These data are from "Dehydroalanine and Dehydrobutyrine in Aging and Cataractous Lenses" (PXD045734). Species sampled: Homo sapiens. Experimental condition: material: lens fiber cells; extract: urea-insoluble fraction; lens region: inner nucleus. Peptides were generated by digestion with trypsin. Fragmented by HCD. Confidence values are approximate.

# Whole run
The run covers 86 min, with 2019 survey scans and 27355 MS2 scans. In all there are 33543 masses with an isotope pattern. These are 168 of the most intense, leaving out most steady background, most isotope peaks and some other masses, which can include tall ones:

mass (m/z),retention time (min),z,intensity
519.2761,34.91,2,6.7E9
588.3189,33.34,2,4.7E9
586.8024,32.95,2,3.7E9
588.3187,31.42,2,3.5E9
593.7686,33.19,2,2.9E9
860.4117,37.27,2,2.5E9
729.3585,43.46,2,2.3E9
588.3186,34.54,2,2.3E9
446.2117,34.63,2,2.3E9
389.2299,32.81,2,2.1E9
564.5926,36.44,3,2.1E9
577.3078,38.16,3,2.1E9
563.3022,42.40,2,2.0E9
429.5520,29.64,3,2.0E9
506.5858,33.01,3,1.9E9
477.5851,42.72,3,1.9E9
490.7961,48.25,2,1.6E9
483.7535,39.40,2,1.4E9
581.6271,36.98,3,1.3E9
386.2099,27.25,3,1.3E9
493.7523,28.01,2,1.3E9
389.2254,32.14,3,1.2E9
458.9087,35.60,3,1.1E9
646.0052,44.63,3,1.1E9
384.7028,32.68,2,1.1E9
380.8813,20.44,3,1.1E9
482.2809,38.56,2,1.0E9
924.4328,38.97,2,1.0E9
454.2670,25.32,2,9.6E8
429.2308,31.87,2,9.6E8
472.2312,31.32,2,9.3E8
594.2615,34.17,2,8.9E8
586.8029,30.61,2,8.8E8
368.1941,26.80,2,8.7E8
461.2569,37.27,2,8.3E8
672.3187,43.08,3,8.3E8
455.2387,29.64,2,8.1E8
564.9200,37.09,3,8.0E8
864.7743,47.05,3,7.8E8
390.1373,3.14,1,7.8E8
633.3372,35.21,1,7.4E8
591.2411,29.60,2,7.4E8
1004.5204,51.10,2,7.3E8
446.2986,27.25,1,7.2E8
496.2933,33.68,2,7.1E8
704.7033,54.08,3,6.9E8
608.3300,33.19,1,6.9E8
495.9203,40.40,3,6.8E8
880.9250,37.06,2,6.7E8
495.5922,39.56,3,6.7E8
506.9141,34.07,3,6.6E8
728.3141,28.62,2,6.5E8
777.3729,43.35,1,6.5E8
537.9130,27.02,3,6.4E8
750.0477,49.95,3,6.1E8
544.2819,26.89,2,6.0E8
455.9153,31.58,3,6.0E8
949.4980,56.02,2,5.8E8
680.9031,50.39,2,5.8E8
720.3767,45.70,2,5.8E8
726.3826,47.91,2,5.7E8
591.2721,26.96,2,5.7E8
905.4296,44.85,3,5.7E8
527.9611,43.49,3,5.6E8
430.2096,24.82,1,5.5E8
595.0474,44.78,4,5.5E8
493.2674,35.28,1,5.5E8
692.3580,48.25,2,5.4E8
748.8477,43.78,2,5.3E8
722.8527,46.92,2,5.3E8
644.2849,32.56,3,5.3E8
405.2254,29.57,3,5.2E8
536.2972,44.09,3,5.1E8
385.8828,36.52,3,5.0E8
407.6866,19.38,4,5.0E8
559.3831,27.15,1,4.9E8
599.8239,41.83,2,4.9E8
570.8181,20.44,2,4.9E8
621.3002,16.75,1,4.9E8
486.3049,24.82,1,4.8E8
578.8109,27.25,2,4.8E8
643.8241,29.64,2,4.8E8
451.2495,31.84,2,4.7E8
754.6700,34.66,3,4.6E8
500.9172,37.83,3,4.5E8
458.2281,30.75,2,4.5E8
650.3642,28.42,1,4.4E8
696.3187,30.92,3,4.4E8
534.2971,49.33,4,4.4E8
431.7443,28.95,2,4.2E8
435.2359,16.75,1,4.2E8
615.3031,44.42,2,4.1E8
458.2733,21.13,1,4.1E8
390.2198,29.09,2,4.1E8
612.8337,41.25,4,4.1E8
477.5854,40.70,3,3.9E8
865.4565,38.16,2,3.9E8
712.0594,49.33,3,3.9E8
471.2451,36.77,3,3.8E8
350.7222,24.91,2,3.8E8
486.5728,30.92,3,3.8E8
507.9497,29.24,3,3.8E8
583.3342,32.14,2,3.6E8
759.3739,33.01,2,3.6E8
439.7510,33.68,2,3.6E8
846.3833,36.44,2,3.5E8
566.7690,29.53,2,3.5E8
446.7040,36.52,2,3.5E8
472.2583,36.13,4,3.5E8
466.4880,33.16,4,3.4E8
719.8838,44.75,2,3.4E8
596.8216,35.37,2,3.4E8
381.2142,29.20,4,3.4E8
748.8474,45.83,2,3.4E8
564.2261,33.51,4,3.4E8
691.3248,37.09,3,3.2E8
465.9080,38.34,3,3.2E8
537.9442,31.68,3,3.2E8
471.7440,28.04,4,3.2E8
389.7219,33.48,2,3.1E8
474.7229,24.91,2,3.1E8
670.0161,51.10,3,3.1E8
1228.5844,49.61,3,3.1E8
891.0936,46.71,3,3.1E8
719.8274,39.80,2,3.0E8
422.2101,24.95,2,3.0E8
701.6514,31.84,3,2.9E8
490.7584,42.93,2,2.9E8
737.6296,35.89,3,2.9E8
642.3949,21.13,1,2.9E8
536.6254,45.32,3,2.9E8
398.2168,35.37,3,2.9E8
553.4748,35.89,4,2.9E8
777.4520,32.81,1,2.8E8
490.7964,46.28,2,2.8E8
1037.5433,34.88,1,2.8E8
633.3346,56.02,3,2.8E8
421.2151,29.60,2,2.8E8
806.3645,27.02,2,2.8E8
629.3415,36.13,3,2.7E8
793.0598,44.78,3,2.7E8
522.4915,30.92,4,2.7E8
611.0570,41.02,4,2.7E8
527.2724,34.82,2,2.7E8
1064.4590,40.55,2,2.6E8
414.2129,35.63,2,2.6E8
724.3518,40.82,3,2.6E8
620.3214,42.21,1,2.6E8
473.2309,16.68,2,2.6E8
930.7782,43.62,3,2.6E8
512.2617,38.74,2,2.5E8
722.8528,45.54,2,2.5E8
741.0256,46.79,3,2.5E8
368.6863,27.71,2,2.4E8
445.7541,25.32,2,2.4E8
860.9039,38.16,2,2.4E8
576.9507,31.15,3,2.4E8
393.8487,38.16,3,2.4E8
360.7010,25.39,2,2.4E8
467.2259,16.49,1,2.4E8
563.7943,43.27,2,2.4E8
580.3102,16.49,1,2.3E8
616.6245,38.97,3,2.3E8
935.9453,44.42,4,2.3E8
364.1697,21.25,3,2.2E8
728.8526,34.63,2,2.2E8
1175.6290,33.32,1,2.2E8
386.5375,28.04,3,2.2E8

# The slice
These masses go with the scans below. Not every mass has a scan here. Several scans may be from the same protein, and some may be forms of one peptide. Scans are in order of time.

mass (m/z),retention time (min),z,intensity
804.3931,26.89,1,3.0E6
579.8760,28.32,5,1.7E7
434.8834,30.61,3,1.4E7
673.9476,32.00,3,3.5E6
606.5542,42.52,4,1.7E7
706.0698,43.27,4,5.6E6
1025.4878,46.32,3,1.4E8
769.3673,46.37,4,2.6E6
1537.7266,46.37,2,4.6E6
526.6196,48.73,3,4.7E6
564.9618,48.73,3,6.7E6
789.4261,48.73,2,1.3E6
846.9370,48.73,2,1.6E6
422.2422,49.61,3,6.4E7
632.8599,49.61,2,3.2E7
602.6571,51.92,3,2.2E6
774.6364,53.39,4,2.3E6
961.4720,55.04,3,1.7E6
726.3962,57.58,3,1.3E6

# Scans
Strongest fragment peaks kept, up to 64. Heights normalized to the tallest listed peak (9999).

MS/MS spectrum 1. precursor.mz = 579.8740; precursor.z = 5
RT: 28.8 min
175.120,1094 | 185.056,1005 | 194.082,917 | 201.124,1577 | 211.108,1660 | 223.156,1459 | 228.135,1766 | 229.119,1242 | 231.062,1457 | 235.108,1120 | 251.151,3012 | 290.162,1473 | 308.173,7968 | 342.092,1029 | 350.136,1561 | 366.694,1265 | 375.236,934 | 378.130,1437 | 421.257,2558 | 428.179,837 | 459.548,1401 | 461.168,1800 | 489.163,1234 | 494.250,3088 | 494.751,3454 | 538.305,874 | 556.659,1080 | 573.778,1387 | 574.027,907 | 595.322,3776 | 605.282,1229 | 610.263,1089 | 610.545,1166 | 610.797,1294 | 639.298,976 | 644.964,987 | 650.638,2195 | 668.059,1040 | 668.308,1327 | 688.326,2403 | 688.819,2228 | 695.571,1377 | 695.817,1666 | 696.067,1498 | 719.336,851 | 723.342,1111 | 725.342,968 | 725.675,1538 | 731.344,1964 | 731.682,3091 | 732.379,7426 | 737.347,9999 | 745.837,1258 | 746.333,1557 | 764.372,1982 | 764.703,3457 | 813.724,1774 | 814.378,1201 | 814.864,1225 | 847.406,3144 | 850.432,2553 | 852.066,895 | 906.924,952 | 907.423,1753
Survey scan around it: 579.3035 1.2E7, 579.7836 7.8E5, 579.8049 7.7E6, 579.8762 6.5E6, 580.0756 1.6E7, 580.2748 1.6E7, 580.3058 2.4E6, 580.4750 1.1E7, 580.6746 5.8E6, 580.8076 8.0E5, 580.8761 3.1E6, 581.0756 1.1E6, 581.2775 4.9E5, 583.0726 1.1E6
Putative peptide: VQDDFVEIHGKHN[+0.9840]ERQDDHGYISR
Match probability: 0.80
Also possible: VQDDFVEIHGKHNERQ[+0.9840]DDHGYISR (prob. 0.15)
The site of the modification is ambiguous.
Fragment annotation (best match):
y1: 175.120
b2-NH3: 211.108
b2: 228.135
int IHG: 308.173
y6++: 366.694
y3: 375.236
int DDF: 378.130
y4: 538.305
y5: 595.322
y16+++: 650.638
y11++: 688.326
y18+++: 731.344
y18+++ M+1: 731.682
y6: 732.379
y12++: 745.837
y12++ M+1: 746.333
y19+++: 764.372
y19+++ M+1: 764.703
y7: 847.406
y15++: 906.924
y15++ M+1: 907.423

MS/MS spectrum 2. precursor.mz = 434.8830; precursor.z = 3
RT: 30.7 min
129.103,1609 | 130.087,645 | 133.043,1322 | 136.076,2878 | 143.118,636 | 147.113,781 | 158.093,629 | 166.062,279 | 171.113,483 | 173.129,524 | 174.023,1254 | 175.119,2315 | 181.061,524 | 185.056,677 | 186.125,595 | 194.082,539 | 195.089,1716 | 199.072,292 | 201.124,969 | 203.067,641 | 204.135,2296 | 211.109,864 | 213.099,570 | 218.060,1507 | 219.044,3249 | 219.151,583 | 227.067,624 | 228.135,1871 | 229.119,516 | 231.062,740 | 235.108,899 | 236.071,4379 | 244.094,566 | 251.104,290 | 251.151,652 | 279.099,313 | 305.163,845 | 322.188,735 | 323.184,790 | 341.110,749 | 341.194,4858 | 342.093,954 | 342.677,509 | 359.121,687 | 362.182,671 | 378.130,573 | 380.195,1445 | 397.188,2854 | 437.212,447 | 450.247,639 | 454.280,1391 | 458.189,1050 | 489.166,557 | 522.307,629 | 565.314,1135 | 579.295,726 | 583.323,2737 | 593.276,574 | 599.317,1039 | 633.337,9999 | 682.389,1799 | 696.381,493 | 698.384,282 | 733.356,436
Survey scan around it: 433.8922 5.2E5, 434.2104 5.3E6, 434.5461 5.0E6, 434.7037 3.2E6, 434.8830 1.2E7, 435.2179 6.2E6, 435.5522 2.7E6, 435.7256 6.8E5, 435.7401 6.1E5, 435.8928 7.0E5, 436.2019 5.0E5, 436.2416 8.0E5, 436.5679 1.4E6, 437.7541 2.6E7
Putative peptide: unassigned

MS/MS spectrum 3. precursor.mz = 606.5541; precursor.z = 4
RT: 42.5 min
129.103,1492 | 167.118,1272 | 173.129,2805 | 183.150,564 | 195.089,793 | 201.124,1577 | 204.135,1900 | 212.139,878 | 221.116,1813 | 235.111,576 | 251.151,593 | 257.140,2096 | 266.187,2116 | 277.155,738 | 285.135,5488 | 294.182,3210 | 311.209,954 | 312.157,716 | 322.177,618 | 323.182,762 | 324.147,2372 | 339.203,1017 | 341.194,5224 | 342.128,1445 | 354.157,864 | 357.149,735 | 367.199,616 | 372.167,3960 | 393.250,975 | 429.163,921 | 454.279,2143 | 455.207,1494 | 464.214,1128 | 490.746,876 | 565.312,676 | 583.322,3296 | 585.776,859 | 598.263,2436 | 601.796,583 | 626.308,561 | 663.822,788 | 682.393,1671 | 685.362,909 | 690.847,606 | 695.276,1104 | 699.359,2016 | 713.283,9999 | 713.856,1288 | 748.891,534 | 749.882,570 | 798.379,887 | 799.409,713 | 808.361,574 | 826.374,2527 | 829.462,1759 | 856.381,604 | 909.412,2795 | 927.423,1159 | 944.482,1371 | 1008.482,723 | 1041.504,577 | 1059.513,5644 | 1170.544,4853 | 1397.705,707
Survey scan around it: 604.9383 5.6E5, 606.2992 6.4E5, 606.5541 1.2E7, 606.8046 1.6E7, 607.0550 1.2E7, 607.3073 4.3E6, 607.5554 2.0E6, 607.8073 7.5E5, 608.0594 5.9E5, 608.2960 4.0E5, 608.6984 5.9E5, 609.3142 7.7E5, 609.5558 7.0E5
Putative peptide: HFSPEDLTVKVQ[-17.0265]DDFVEIHGK
Match probability: 0.75
Fragment annotation:
y1-H2O: 129.103
int TV-CO: 173.129
int HG: 195.089
int TV: 201.124
y2: 204.135
b4++: 235.111
int IH: 251.151
a2: 257.140
y7+++: 277.155
b2: 285.135
y3-H2O: 323.182
int KVQ[-17.0265]: 339.203
y3: 341.194
int PED: 342.128
b3-H2O: 354.157
b6++: 357.149
b3: 372.167
int SPED: 429.163
y4: 454.279
b8-H2O++: 455.207
b8++: 464.214
y5-H2O: 565.312
y5: 583.322
y10++: 585.776
b5: 598.263
y11-H2O++: 626.308
y6: 682.393
y12-NH3++: 690.847
b6-H2O: 695.276
y12++: 699.359
b6: 713.283
y13++: 748.891
a7: 798.379
y14++: 799.409
b7-H2O: 808.361
b7: 826.374
y7: 829.462
b8-H2O: 909.412
b8: 927.423
y8: 944.482
b9-H2O: 1008.482
y9-H2O: 1041.504
y9: 1059.513
y10: 1170.544
y12: 1397.705

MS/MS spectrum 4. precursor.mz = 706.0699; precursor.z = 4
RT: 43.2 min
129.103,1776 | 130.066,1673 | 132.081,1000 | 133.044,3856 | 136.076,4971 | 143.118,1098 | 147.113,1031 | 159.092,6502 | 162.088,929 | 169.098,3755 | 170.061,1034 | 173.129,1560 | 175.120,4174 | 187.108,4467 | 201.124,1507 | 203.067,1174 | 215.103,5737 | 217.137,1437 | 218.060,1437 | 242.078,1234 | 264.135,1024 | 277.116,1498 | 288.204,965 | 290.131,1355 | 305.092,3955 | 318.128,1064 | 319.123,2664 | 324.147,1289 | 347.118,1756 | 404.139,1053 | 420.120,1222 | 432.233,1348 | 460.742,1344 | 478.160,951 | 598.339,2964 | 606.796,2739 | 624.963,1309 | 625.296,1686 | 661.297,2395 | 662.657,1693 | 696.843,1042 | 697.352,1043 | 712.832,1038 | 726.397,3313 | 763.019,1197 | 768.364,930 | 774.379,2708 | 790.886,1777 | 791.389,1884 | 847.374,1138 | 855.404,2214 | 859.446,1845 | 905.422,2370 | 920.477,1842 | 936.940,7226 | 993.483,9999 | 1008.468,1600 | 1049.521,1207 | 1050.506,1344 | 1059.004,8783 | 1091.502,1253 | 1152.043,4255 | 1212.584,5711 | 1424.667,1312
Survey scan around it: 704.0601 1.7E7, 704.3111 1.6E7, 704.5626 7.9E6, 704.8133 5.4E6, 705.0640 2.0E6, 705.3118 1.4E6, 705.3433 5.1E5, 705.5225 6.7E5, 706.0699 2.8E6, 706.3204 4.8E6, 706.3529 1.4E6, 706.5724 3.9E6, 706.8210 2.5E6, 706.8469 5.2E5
Putative peptide: VDSGC[+57.0215]WMLYERPN[+0.9840]YQ[+0.9840]GHQYFLR
Match probability: 0.98
Fragment annotation:
C(cam) immonium: 133.044
Y immonium: 136.076
W immonium: 159.092
y1: 175.120
a2: 187.108
int DS: 203.067
b2: 215.103
int GC[+57.0215]: 218.060
y2: 288.204
int WM-CO: 290.131
int SGC[+57.0215]: 305.092
int WM: 318.128
int C[+57.0215]W-CO: 319.123
int C[+57.0215]W: 347.118
int GC[+57.0215]W: 404.139
int DSGC[+57.0215]: 420.120
y6++: 432.233
y7++: 460.742
int C[+57.0215]WM: 478.160
y4: 598.339
y9++: 606.796
y14+++: 624.963
y14+++ M+1: 625.296
y15+++: 662.657
y11++: 712.832
y5: 726.397
y17+++: 768.364
y12++: 790.886
y12++ M+1: 791.389
y13++: 855.404
y7: 920.477
y14++: 936.940
y15++: 993.483
y8: 1049.521
y16++: 1059.004
y17++: 1152.043
y9: 1212.584
y11: 1424.667

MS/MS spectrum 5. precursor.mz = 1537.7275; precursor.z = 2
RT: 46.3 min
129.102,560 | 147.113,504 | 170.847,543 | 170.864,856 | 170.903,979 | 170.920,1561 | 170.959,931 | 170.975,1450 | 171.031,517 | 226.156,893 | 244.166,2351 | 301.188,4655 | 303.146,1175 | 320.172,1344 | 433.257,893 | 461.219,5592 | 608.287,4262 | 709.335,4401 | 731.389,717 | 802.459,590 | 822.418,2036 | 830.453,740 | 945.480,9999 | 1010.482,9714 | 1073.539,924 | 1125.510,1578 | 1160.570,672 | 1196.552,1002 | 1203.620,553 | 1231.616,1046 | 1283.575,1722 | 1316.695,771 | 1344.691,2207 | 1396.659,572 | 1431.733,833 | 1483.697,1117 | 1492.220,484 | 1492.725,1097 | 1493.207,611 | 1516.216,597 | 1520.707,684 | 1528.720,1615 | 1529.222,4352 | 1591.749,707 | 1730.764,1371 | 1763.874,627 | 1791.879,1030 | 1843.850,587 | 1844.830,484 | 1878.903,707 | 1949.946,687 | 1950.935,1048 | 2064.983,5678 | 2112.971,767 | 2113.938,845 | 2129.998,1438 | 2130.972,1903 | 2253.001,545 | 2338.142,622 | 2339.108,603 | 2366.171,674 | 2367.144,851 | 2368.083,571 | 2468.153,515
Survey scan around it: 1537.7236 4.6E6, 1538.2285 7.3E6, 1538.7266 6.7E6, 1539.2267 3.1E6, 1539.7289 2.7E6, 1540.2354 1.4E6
Putative peptide: YRLPSNVDQSALSC[+57.0215]SLSADGMLTFC[+57.0215]GPK
Match probability: 0.99
Fragment annotation:
y1-H2O: 129.102
y1: 147.113
y2-H2O: 226.156
y2: 244.166
y3: 301.188
b2-NH3: 303.146
b2: 320.172
b3: 433.257
y4: 461.219
y5: 608.287
y6: 709.335
b6: 731.389
a7: 802.459
y7: 822.418
b7: 830.453
b8: 945.480
y9: 1010.482
b9: 1073.539
y10: 1125.510
b10: 1160.570
y11: 1196.552
a11: 1203.620
b11: 1231.616
y12: 1283.575
a12: 1316.695
b12: 1344.691
y13: 1396.659
b13: 1431.733
y14: 1483.697
precursor-H2O++: 1528.720
precursor-NH3++: 1529.222
b14: 1591.749
y16: 1730.764
a16: 1763.874
b16: 1791.879
y17: 1843.850
b17: 1878.903
b18: 1949.946
b18 M+1: 1950.935
b19: 2064.983

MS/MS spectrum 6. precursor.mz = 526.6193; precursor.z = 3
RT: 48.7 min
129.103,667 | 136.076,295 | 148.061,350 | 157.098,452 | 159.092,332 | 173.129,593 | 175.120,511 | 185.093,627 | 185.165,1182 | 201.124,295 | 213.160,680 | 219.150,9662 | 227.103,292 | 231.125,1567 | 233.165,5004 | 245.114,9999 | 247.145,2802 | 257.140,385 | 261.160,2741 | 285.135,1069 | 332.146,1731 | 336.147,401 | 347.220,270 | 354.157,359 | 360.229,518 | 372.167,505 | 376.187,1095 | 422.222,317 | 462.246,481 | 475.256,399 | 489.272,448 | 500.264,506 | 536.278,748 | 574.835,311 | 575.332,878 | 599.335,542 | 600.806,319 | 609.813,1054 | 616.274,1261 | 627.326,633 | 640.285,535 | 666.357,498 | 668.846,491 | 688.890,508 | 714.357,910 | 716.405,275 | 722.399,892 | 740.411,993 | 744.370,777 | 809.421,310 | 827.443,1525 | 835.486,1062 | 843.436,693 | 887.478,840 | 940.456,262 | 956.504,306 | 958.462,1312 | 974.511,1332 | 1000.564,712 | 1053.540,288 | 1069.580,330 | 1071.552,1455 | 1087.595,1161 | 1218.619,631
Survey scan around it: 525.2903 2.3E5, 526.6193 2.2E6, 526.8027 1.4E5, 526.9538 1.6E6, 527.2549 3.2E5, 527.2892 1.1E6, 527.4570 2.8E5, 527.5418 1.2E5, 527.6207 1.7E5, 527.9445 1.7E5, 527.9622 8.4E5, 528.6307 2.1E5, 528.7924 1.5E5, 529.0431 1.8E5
Putative peptide: FVIFLDVKHFSPE
Match probability: 0.99
Fragment annotation:
y1: 148.061
int SP-CO: 157.098
int SP: 185.093
int VI-CO: 185.165
int VI: 213.160
a2: 219.150
y2-H2O: 227.103
int IF-CO: 233.165
y2: 245.114
b2: 247.145
int HF-CO: 257.140
int IF: 261.160
int HF: 285.135
y3: 332.146
int HFS-H2O: 354.157
b3: 360.229
int HFS: 372.167
int FLD: 376.187
y7++: 422.222
int FLDV: 475.256
int IFLD: 489.272
int KHFS: 500.264
y9++: 536.278
y10-H2O++: 600.806
y10++: 609.813
y5: 616.274
y11++: 666.357
y6: 744.370
y7: 843.436
y8-H2O: 940.456
y8: 958.462
y9-H2O: 1053.540
y9: 1071.552
y10: 1218.619

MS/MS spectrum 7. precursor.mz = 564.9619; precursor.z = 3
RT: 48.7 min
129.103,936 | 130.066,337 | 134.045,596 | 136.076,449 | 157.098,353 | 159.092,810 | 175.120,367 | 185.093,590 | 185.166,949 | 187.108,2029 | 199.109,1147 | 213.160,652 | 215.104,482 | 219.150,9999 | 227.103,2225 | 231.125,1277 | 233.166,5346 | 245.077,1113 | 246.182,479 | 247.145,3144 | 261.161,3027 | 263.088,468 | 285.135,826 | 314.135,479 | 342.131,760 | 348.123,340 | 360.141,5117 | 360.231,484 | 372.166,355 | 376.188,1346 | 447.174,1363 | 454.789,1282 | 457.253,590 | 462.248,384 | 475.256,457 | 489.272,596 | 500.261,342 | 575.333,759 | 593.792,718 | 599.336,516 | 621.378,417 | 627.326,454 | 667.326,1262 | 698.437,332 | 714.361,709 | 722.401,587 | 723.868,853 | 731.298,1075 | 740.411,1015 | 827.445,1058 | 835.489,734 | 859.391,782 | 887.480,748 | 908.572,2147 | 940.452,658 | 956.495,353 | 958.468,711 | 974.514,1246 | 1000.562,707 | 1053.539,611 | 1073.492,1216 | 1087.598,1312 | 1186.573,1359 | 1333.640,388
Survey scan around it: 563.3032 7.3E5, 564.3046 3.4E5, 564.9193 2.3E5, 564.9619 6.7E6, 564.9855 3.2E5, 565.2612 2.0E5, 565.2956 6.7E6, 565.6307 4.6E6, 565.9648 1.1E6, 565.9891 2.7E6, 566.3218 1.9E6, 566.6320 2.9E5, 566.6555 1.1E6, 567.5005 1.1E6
Relative to scan 6, this peptide measures about 115.03 Da heavier. The two peak together, so the shorter may have broken off the longer in the ion source. Recurring here: scan 6's b2 and b3. Moved by the same mass: that scan's y1 to 263.088 (y2 here), y2 to 360.141 (y3 here), y3 to 447.174 (y4 here), y5 to 731.298 (y6 here), y6 to 859.391 (y7 here).
Putative peptide: FVIFLDVKHFSPED
Match probability: 0.99
Fragment annotation:
y1: 134.045
int SP-CO: 157.098
int SP: 185.093
int VI-CO: 185.166
int DV-CO: 187.108
int PE-CO: 199.109
int VI: 213.160
int DV: 215.104
a2: 219.150
int PE: 227.103
int IF-CO: 233.166
y2-H2O: 245.077
b2: 247.145
int IF: 261.161
y2: 263.088
int HF: 285.135
int SPE: 314.135
y3-H2O: 342.131
y3: 360.141
b3: 360.231
int HFS: 372.166
int FLD: 376.188
y4: 447.174
int FLDV: 475.256
int IFLD: 489.272
int KHFS: 500.261
y10++: 593.792
y11++: 667.326
y12++: 723.868
y6: 731.298
y7: 859.391
y8-H2O: 940.452
y8: 958.468
y9: 1073.492
y10: 1186.573
y11: 1333.640

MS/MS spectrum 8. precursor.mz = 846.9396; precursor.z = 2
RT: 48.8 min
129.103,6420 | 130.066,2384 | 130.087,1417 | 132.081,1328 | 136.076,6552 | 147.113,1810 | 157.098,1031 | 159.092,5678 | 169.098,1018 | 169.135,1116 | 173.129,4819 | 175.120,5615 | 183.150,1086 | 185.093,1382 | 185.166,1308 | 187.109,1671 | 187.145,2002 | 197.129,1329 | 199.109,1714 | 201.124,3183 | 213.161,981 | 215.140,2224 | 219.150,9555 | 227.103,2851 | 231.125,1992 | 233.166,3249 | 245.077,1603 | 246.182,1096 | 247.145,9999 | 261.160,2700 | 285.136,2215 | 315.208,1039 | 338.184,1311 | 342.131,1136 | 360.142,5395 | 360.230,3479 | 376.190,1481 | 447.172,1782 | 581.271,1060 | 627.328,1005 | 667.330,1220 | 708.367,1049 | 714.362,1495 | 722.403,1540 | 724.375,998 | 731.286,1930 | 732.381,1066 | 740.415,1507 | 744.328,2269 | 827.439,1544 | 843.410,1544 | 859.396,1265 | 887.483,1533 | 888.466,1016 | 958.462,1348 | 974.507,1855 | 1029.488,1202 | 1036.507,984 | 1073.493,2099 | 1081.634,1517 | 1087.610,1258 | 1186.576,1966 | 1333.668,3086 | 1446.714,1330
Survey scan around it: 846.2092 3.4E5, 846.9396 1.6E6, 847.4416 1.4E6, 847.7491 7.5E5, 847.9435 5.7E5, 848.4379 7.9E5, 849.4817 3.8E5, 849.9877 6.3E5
Same neutral mass as scan 7, at another charge and at about the same time. Shared peaks include scan 7's b3, y3, y4, y7, y8, y9, y10 and y11++.
Putative peptide: FVIFLDVKHFSPED
Match probability: 0.99
Fragment annotation:
a2: 219.150
y2-H2O: 245.077
b2: 247.145
y3-H2O: 342.131
y3: 360.142
b3: 360.230
int FLD: 376.190
y4: 447.172
y11++: 667.330
y7: 859.396
y8: 958.462
y9: 1073.493
b9-H2O: 1081.634
y10: 1186.576
y12: 1446.714

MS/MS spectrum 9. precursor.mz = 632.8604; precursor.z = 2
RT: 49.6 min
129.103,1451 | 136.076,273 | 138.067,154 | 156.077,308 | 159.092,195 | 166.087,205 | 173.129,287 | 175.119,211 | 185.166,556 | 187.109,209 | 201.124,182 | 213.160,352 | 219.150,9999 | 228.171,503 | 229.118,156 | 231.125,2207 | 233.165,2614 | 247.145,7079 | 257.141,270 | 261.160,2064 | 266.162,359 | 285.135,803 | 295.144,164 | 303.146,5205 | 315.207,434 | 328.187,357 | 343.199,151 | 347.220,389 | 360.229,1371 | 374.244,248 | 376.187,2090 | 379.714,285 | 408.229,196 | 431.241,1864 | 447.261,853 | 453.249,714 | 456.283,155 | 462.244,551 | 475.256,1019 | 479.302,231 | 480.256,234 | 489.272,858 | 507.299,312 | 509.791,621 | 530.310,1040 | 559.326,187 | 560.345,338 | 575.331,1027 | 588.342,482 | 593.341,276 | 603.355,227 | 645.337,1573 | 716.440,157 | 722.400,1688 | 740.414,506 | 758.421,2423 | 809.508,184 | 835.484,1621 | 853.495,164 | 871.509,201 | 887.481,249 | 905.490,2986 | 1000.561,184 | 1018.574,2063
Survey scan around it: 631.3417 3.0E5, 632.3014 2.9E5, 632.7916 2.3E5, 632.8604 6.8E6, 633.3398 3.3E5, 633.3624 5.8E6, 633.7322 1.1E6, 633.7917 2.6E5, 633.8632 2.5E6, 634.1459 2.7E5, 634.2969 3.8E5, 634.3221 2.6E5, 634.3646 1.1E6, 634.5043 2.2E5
Relative to scan 6, the neutral mass is about 313.13 Da lighter. The peaks in common include that scan's b2 and b3. Moved by the same mass: that scan's y5 to 303.146 (y2 here), y6 to 431.241 (y3 here), y7 to 530.310 (y4 here), y8 to 645.337 (y5 here), y9 to 758.421 (y6 here).
Putative peptide: FVIFLDVKHF
Match probability: 0.99
Fragment annotation:
y1: 166.087
int VI-CO: 185.166
int LD-CO: 201.124
int VI: 213.160
a2: 219.150
int VK: 228.171
int LD: 229.118
int IF-CO: 233.165
b2: 247.145
int IF: 261.160
int KH: 266.162
y2-H2O: 285.135
y2: 303.146
int LDV: 328.187
int DVK: 343.199
b3: 360.229
int IFL: 374.244
int FLD: 376.187
y6++: 379.714
y3: 431.241
y7++: 453.249
int LDVK: 456.283
int FLDV: 475.256
a4: 479.302
int DVKH: 480.256
int IFLD: 489.272
b4: 507.299
y8++: 509.791
y4: 530.310
y9++: 559.326
y5: 645.337
y6-H2O: 740.414
y6: 758.421
y7-H2O: 887.481
y7: 905.490
y8-H2O: 1000.561
y8: 1018.574

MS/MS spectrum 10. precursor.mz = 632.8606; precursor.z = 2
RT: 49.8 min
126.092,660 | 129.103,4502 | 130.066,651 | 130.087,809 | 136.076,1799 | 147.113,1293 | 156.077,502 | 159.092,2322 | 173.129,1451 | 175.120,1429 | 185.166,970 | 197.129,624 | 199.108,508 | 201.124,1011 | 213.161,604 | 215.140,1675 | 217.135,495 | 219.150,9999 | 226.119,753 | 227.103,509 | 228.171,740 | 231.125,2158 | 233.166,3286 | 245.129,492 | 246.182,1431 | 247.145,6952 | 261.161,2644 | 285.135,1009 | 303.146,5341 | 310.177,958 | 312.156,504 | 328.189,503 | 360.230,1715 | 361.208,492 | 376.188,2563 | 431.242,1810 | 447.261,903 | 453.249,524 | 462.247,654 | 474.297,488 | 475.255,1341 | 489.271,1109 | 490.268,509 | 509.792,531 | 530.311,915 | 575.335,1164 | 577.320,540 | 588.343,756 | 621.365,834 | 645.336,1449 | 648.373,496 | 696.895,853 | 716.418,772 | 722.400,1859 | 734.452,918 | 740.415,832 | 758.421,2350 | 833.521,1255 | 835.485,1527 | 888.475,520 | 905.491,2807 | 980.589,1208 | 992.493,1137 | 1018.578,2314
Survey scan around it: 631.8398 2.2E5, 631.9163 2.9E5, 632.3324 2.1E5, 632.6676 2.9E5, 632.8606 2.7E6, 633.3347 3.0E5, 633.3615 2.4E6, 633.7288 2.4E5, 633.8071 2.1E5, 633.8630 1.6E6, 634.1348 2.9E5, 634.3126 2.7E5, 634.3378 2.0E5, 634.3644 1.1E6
Same precursor as scan 9 and at about the same time. Shared peaks include that scan's y3, y4, y5, y6, y7, y7++, y8 and y8++.
Putative peptide: FVIFLDVKHF
Match probability: 0.99
Fragment annotation:
a2: 219.150
b2: 247.145
y2-H2O: 285.135
y2: 303.146
int LDV: 328.189
b3: 360.230
int FLD: 376.188
y3: 431.242
y7++: 453.249
int FLDV: 475.255
int IFLD: 489.271
y8++: 509.792
y4: 530.311
y5: 645.336
y6-H2O: 740.415
y6: 758.421
y7: 905.491
y8: 1018.578

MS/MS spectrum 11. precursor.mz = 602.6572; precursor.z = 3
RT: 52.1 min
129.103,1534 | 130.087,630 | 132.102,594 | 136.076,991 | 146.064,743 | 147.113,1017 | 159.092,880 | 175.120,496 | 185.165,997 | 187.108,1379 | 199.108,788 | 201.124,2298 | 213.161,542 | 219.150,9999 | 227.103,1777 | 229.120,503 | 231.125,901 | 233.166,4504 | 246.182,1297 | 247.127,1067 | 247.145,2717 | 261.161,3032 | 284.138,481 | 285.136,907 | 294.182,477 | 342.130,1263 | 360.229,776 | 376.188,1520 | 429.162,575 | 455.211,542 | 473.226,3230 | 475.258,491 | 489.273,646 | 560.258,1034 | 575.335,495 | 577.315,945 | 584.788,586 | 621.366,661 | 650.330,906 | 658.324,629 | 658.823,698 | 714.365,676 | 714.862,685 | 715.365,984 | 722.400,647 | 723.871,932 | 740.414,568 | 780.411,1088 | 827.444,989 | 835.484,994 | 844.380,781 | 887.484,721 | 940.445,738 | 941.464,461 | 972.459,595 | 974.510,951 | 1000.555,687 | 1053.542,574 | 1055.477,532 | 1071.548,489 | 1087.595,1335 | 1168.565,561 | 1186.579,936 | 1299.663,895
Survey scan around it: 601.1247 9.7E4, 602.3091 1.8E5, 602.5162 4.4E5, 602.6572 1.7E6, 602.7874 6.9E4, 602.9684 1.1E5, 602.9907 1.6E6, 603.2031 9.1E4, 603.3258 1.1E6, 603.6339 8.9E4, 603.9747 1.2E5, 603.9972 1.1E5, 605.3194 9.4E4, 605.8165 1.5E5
Relative to scan 8, this peptide measures about 113.09 Da heavier. Recurring here: that scan's b2 and b3. Moved by the same mass: that scan's y3 to 473.226 (y4 here), y4 to 560.258 (y5 here), y8 to 1071.548 (y9 here), y9 to 1186.579 (y10 here), y10 to 1299.663 (y11 here).
Putative peptide: FVIFLDVKHFSPEDL
Match probability: 0.99
Fragment annotation:
y1: 132.102
int VI-CO: 185.165
int PE-CO: 199.108
int VI: 213.161
a2: 219.150
int PE: 227.103
y2-H2O: 229.120
int IF-CO: 233.166
y2: 247.127
b2: 247.145
int IF: 261.161
int HF: 285.136
int PED: 342.130
b3: 360.229
int FLD: 376.188
int SPED: 429.162
y4-H2O: 455.211
y4: 473.226
int FLDV: 475.258
int IFLD: 489.273
y5: 560.258
y10-H2O++: 584.788
y11++: 650.330
y12-H2O++: 714.862
y12-NH3++: 715.365
y12++: 723.871
b13++: 780.411
y7: 844.380
y9-H2O: 1053.542
y9: 1071.548
y10-H2O: 1168.565
y10: 1186.579
y11: 1299.663

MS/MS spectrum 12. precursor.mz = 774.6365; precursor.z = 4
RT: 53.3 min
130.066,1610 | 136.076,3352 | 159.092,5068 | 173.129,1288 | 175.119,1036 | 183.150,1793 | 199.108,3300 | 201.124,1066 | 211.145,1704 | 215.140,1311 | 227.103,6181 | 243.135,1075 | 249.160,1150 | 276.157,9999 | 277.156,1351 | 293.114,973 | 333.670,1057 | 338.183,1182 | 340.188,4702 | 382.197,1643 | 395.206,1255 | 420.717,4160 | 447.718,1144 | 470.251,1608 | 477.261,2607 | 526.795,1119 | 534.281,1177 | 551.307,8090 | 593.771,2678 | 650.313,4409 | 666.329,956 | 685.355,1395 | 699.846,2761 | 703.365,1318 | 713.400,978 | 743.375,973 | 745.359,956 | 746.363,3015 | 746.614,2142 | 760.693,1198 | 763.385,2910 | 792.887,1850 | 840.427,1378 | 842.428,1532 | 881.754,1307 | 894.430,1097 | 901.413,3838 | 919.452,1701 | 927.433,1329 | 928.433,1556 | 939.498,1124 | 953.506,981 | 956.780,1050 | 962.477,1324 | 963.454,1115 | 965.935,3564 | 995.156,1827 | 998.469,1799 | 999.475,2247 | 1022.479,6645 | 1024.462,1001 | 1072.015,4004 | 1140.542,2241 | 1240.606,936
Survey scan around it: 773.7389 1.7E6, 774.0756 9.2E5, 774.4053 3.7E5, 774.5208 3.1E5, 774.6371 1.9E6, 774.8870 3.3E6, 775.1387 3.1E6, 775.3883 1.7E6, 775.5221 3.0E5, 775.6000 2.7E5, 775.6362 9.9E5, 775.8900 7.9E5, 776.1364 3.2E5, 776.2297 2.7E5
Putative peptide: LPEIYSLHVLEGC[+57.0215]WVLYEMPN[+0.9840]YRGR
Match probability: 0.98
Fragment annotation:
Y immonium: 136.076
W immonium: 159.092
int SL-CO: 173.129
y1: 175.119
a2: 183.150
int PE-CO: 199.108
int SL: 201.124
b2: 211.145
int EI-CO: 215.140
int PE: 227.103
int EI: 243.135
int IY-CO: 249.160
y4++: 276.157
int IY: 277.156
int YE: 293.114
y5++: 333.670
int SLH: 338.183
b3: 340.188
y6++: 382.197
y7++: 447.718
b8++: 477.261
b9++: 526.795
y4-NH3: 534.281
y4: 551.307
y9++: 593.771
y10++: 650.313
y5: 666.329
b6-H2O: 685.355
y11++: 699.846
b6: 703.365
y6-NH3: 746.363
y18+++: 760.693
y6: 763.385
y12++: 792.887
b14-H2O++: 840.427
y21+++: 881.754
y7: 894.430
y14++: 901.413
y22+++: 919.452
b8: 953.506
y15++: 965.935
y16++: 1022.479
y17++: 1072.015
y18++: 1140.542
y20++: 1240.606

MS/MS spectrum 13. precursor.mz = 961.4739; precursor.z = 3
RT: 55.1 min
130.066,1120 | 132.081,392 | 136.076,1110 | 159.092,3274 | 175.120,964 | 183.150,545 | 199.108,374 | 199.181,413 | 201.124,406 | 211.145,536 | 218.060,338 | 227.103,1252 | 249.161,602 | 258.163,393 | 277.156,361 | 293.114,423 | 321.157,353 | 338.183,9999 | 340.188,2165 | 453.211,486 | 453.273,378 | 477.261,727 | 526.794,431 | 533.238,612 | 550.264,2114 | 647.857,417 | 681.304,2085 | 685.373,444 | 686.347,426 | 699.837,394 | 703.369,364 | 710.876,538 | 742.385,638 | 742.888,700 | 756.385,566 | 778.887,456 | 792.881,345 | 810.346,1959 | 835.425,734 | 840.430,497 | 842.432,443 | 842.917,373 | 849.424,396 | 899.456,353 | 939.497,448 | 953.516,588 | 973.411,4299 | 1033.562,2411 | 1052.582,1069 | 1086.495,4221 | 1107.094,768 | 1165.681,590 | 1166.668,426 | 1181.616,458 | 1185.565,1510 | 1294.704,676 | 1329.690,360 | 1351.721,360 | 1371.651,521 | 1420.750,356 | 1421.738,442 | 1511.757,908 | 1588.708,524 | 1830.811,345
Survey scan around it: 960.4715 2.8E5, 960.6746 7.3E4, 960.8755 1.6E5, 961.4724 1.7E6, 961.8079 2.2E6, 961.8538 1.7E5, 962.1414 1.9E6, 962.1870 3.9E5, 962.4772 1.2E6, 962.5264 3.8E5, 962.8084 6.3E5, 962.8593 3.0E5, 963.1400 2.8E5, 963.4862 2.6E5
Against scan 12, the neutral mass is about 213.12 Da lighter. The peaks in common include that scan's b2, b3, b6, b8, b8++, b9++ and y1. Shifted by that mass: that scan's y4 to 338.183 (y2 here), y5 to 453.211 (y3 here), y6 to 550.264 (y4 here), y7 to 681.304 (y5 here).
Putative peptide: LPEIYSLHVLEGC[+57.0215]WVLYEMPN[+0.9840]YR
Match probability: 0.98
Fragment annotation:
Y immonium: 136.076
W immonium: 159.092
y1: 175.120
a2: 183.150
int PE-CO: 199.108
int SL: 201.124
b2: 211.145
int GC[+57.0215]: 218.060
int PE: 227.103
int IY-CO: 249.161
int IY: 277.156
int YE: 293.114
y2-NH3: 321.157
y2: 338.183
b3: 340.188
y3: 453.211
b4: 453.273
b8++: 477.261
b9++: 526.794
y4-NH3: 533.238
y4: 550.264
b11++: 647.857
y5: 681.304
b6: 703.369
b13++: 756.385
y6: 810.346
b14++: 849.424
b8: 953.516
y7: 973.411
b9: 1052.582
y8: 1086.495
y9: 1185.565
b11: 1294.704
b12: 1351.721
y10: 1371.651
b13: 1511.757
y12: 1588.708
y14: 1830.811

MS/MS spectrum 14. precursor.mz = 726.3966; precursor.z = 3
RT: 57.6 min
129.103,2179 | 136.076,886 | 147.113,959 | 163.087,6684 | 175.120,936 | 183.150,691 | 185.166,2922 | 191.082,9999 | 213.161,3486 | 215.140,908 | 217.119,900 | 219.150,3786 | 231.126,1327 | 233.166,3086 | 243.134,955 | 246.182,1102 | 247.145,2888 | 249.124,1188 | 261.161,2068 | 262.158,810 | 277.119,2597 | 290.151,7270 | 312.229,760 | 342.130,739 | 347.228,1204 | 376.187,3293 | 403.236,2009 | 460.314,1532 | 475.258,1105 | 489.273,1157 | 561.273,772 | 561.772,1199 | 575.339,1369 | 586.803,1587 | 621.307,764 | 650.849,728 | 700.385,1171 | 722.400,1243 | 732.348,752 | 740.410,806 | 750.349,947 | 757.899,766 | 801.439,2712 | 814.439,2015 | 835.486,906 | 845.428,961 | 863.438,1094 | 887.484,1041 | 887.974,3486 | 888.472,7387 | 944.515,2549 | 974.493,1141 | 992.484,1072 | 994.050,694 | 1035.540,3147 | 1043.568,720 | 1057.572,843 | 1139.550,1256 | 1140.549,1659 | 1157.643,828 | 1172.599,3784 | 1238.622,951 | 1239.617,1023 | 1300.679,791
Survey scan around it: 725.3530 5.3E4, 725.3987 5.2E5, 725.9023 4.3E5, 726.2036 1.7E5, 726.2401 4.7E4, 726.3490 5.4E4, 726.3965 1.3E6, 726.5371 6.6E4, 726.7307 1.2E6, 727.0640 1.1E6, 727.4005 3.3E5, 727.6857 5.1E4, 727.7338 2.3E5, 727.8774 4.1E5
Putative peptide: [+43.0058]-FVIFLDVKHFSPEDLTVK
Match probability: 0.85
Fragment annotation:
y1-H2O: 129.103
y1: 147.113
a1: 163.087
int VI-CO: 185.166
b1: 191.082
int VI: 213.161
int LT: 215.140
int IF-CO: 233.166
y2: 246.182
int IF: 261.161
a2: 262.158
b2: 290.151
int PED: 342.130
y3: 347.228
int FLD: 376.187
b3: 403.236
y4: 460.314
int FLDV: 475.258
int IFLD: 489.273
y5: 575.339
y10++: 586.803
y11++: 650.849
y12++: 700.385
y13++: 757.899
y7: 801.439
y14++: 814.439
y15++: 887.974
y8: 888.472
y16++: 944.515
y17++: 994.050
y9: 1035.540
y10: 1172.599

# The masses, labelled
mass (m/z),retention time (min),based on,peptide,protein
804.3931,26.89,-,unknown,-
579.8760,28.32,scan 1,VQDDFVEIHGKHN[+0.9840]ERQDDHGYISR (site uncertain),CRYAA
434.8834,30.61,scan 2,unknown,-
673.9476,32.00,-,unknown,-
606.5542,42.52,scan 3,HFSPEDLTVKVQ[-17.0265]DDFVEIHGK (uncertain),"CRYAA, if the peptide is right"
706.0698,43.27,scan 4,VDSGC[+57.0215]WMLYERPN[+0.9840]YQ[+0.9840]GHQYFLR,CRYGA
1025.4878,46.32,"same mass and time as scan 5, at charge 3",YRLPSNVDQSALSC[+57.0215]SLSADGMLTFC[+57.0215]GPK,CRYAA
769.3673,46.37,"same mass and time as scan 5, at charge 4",YRLPSNVDQSALSC[+57.0215]SLSADGMLTFC[+57.0215]GPK,CRYAA
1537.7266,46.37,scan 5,YRLPSNVDQSALSC[+57.0215]SLSADGMLTFC[+57.0215]GPK,CRYAA
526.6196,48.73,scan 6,FVIFLDVKHFSPE,CRYAA
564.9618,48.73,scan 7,FVIFLDVKHFSPED,CRYAA
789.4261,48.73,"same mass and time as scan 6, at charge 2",FVIFLDVKHFSPE,CRYAA
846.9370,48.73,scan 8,FVIFLDVKHFSPED,CRYAA
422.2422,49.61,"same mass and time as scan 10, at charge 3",FVIFLDVKHF,CRYAA
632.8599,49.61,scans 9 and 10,FVIFLDVKHF,CRYAA
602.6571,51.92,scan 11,FVIFLDVKHFSPEDL,CRYAA
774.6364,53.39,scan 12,LPEIYSLHVLEGC[+57.0215]WVLYEMPN[+0.9840]YRGR,CRYGA
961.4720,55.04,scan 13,LPEIYSLHVLEGC[+57.0215]WVLYEMPN[+0.9840]YR,CRYGA
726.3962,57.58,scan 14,[+43.0058]-FVIFLDVKHFSPEDLTVK,CRYAA

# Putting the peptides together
- Scans 1, 5, 6, 7, 8, 9, 10, 11 and 14: 7 peptides of Alpha-crystallin A chain (CRYAA, P02489). These scans cover residues 71-112 and 118-145 of its 173 residues. Scan 3 may belong here too.
- Scans 4, 12 and 13: 3 peptides of Gamma-crystallin A (CRYGA, P11844). These scans cover residues 38-59 and 118-142 of its 174 residues.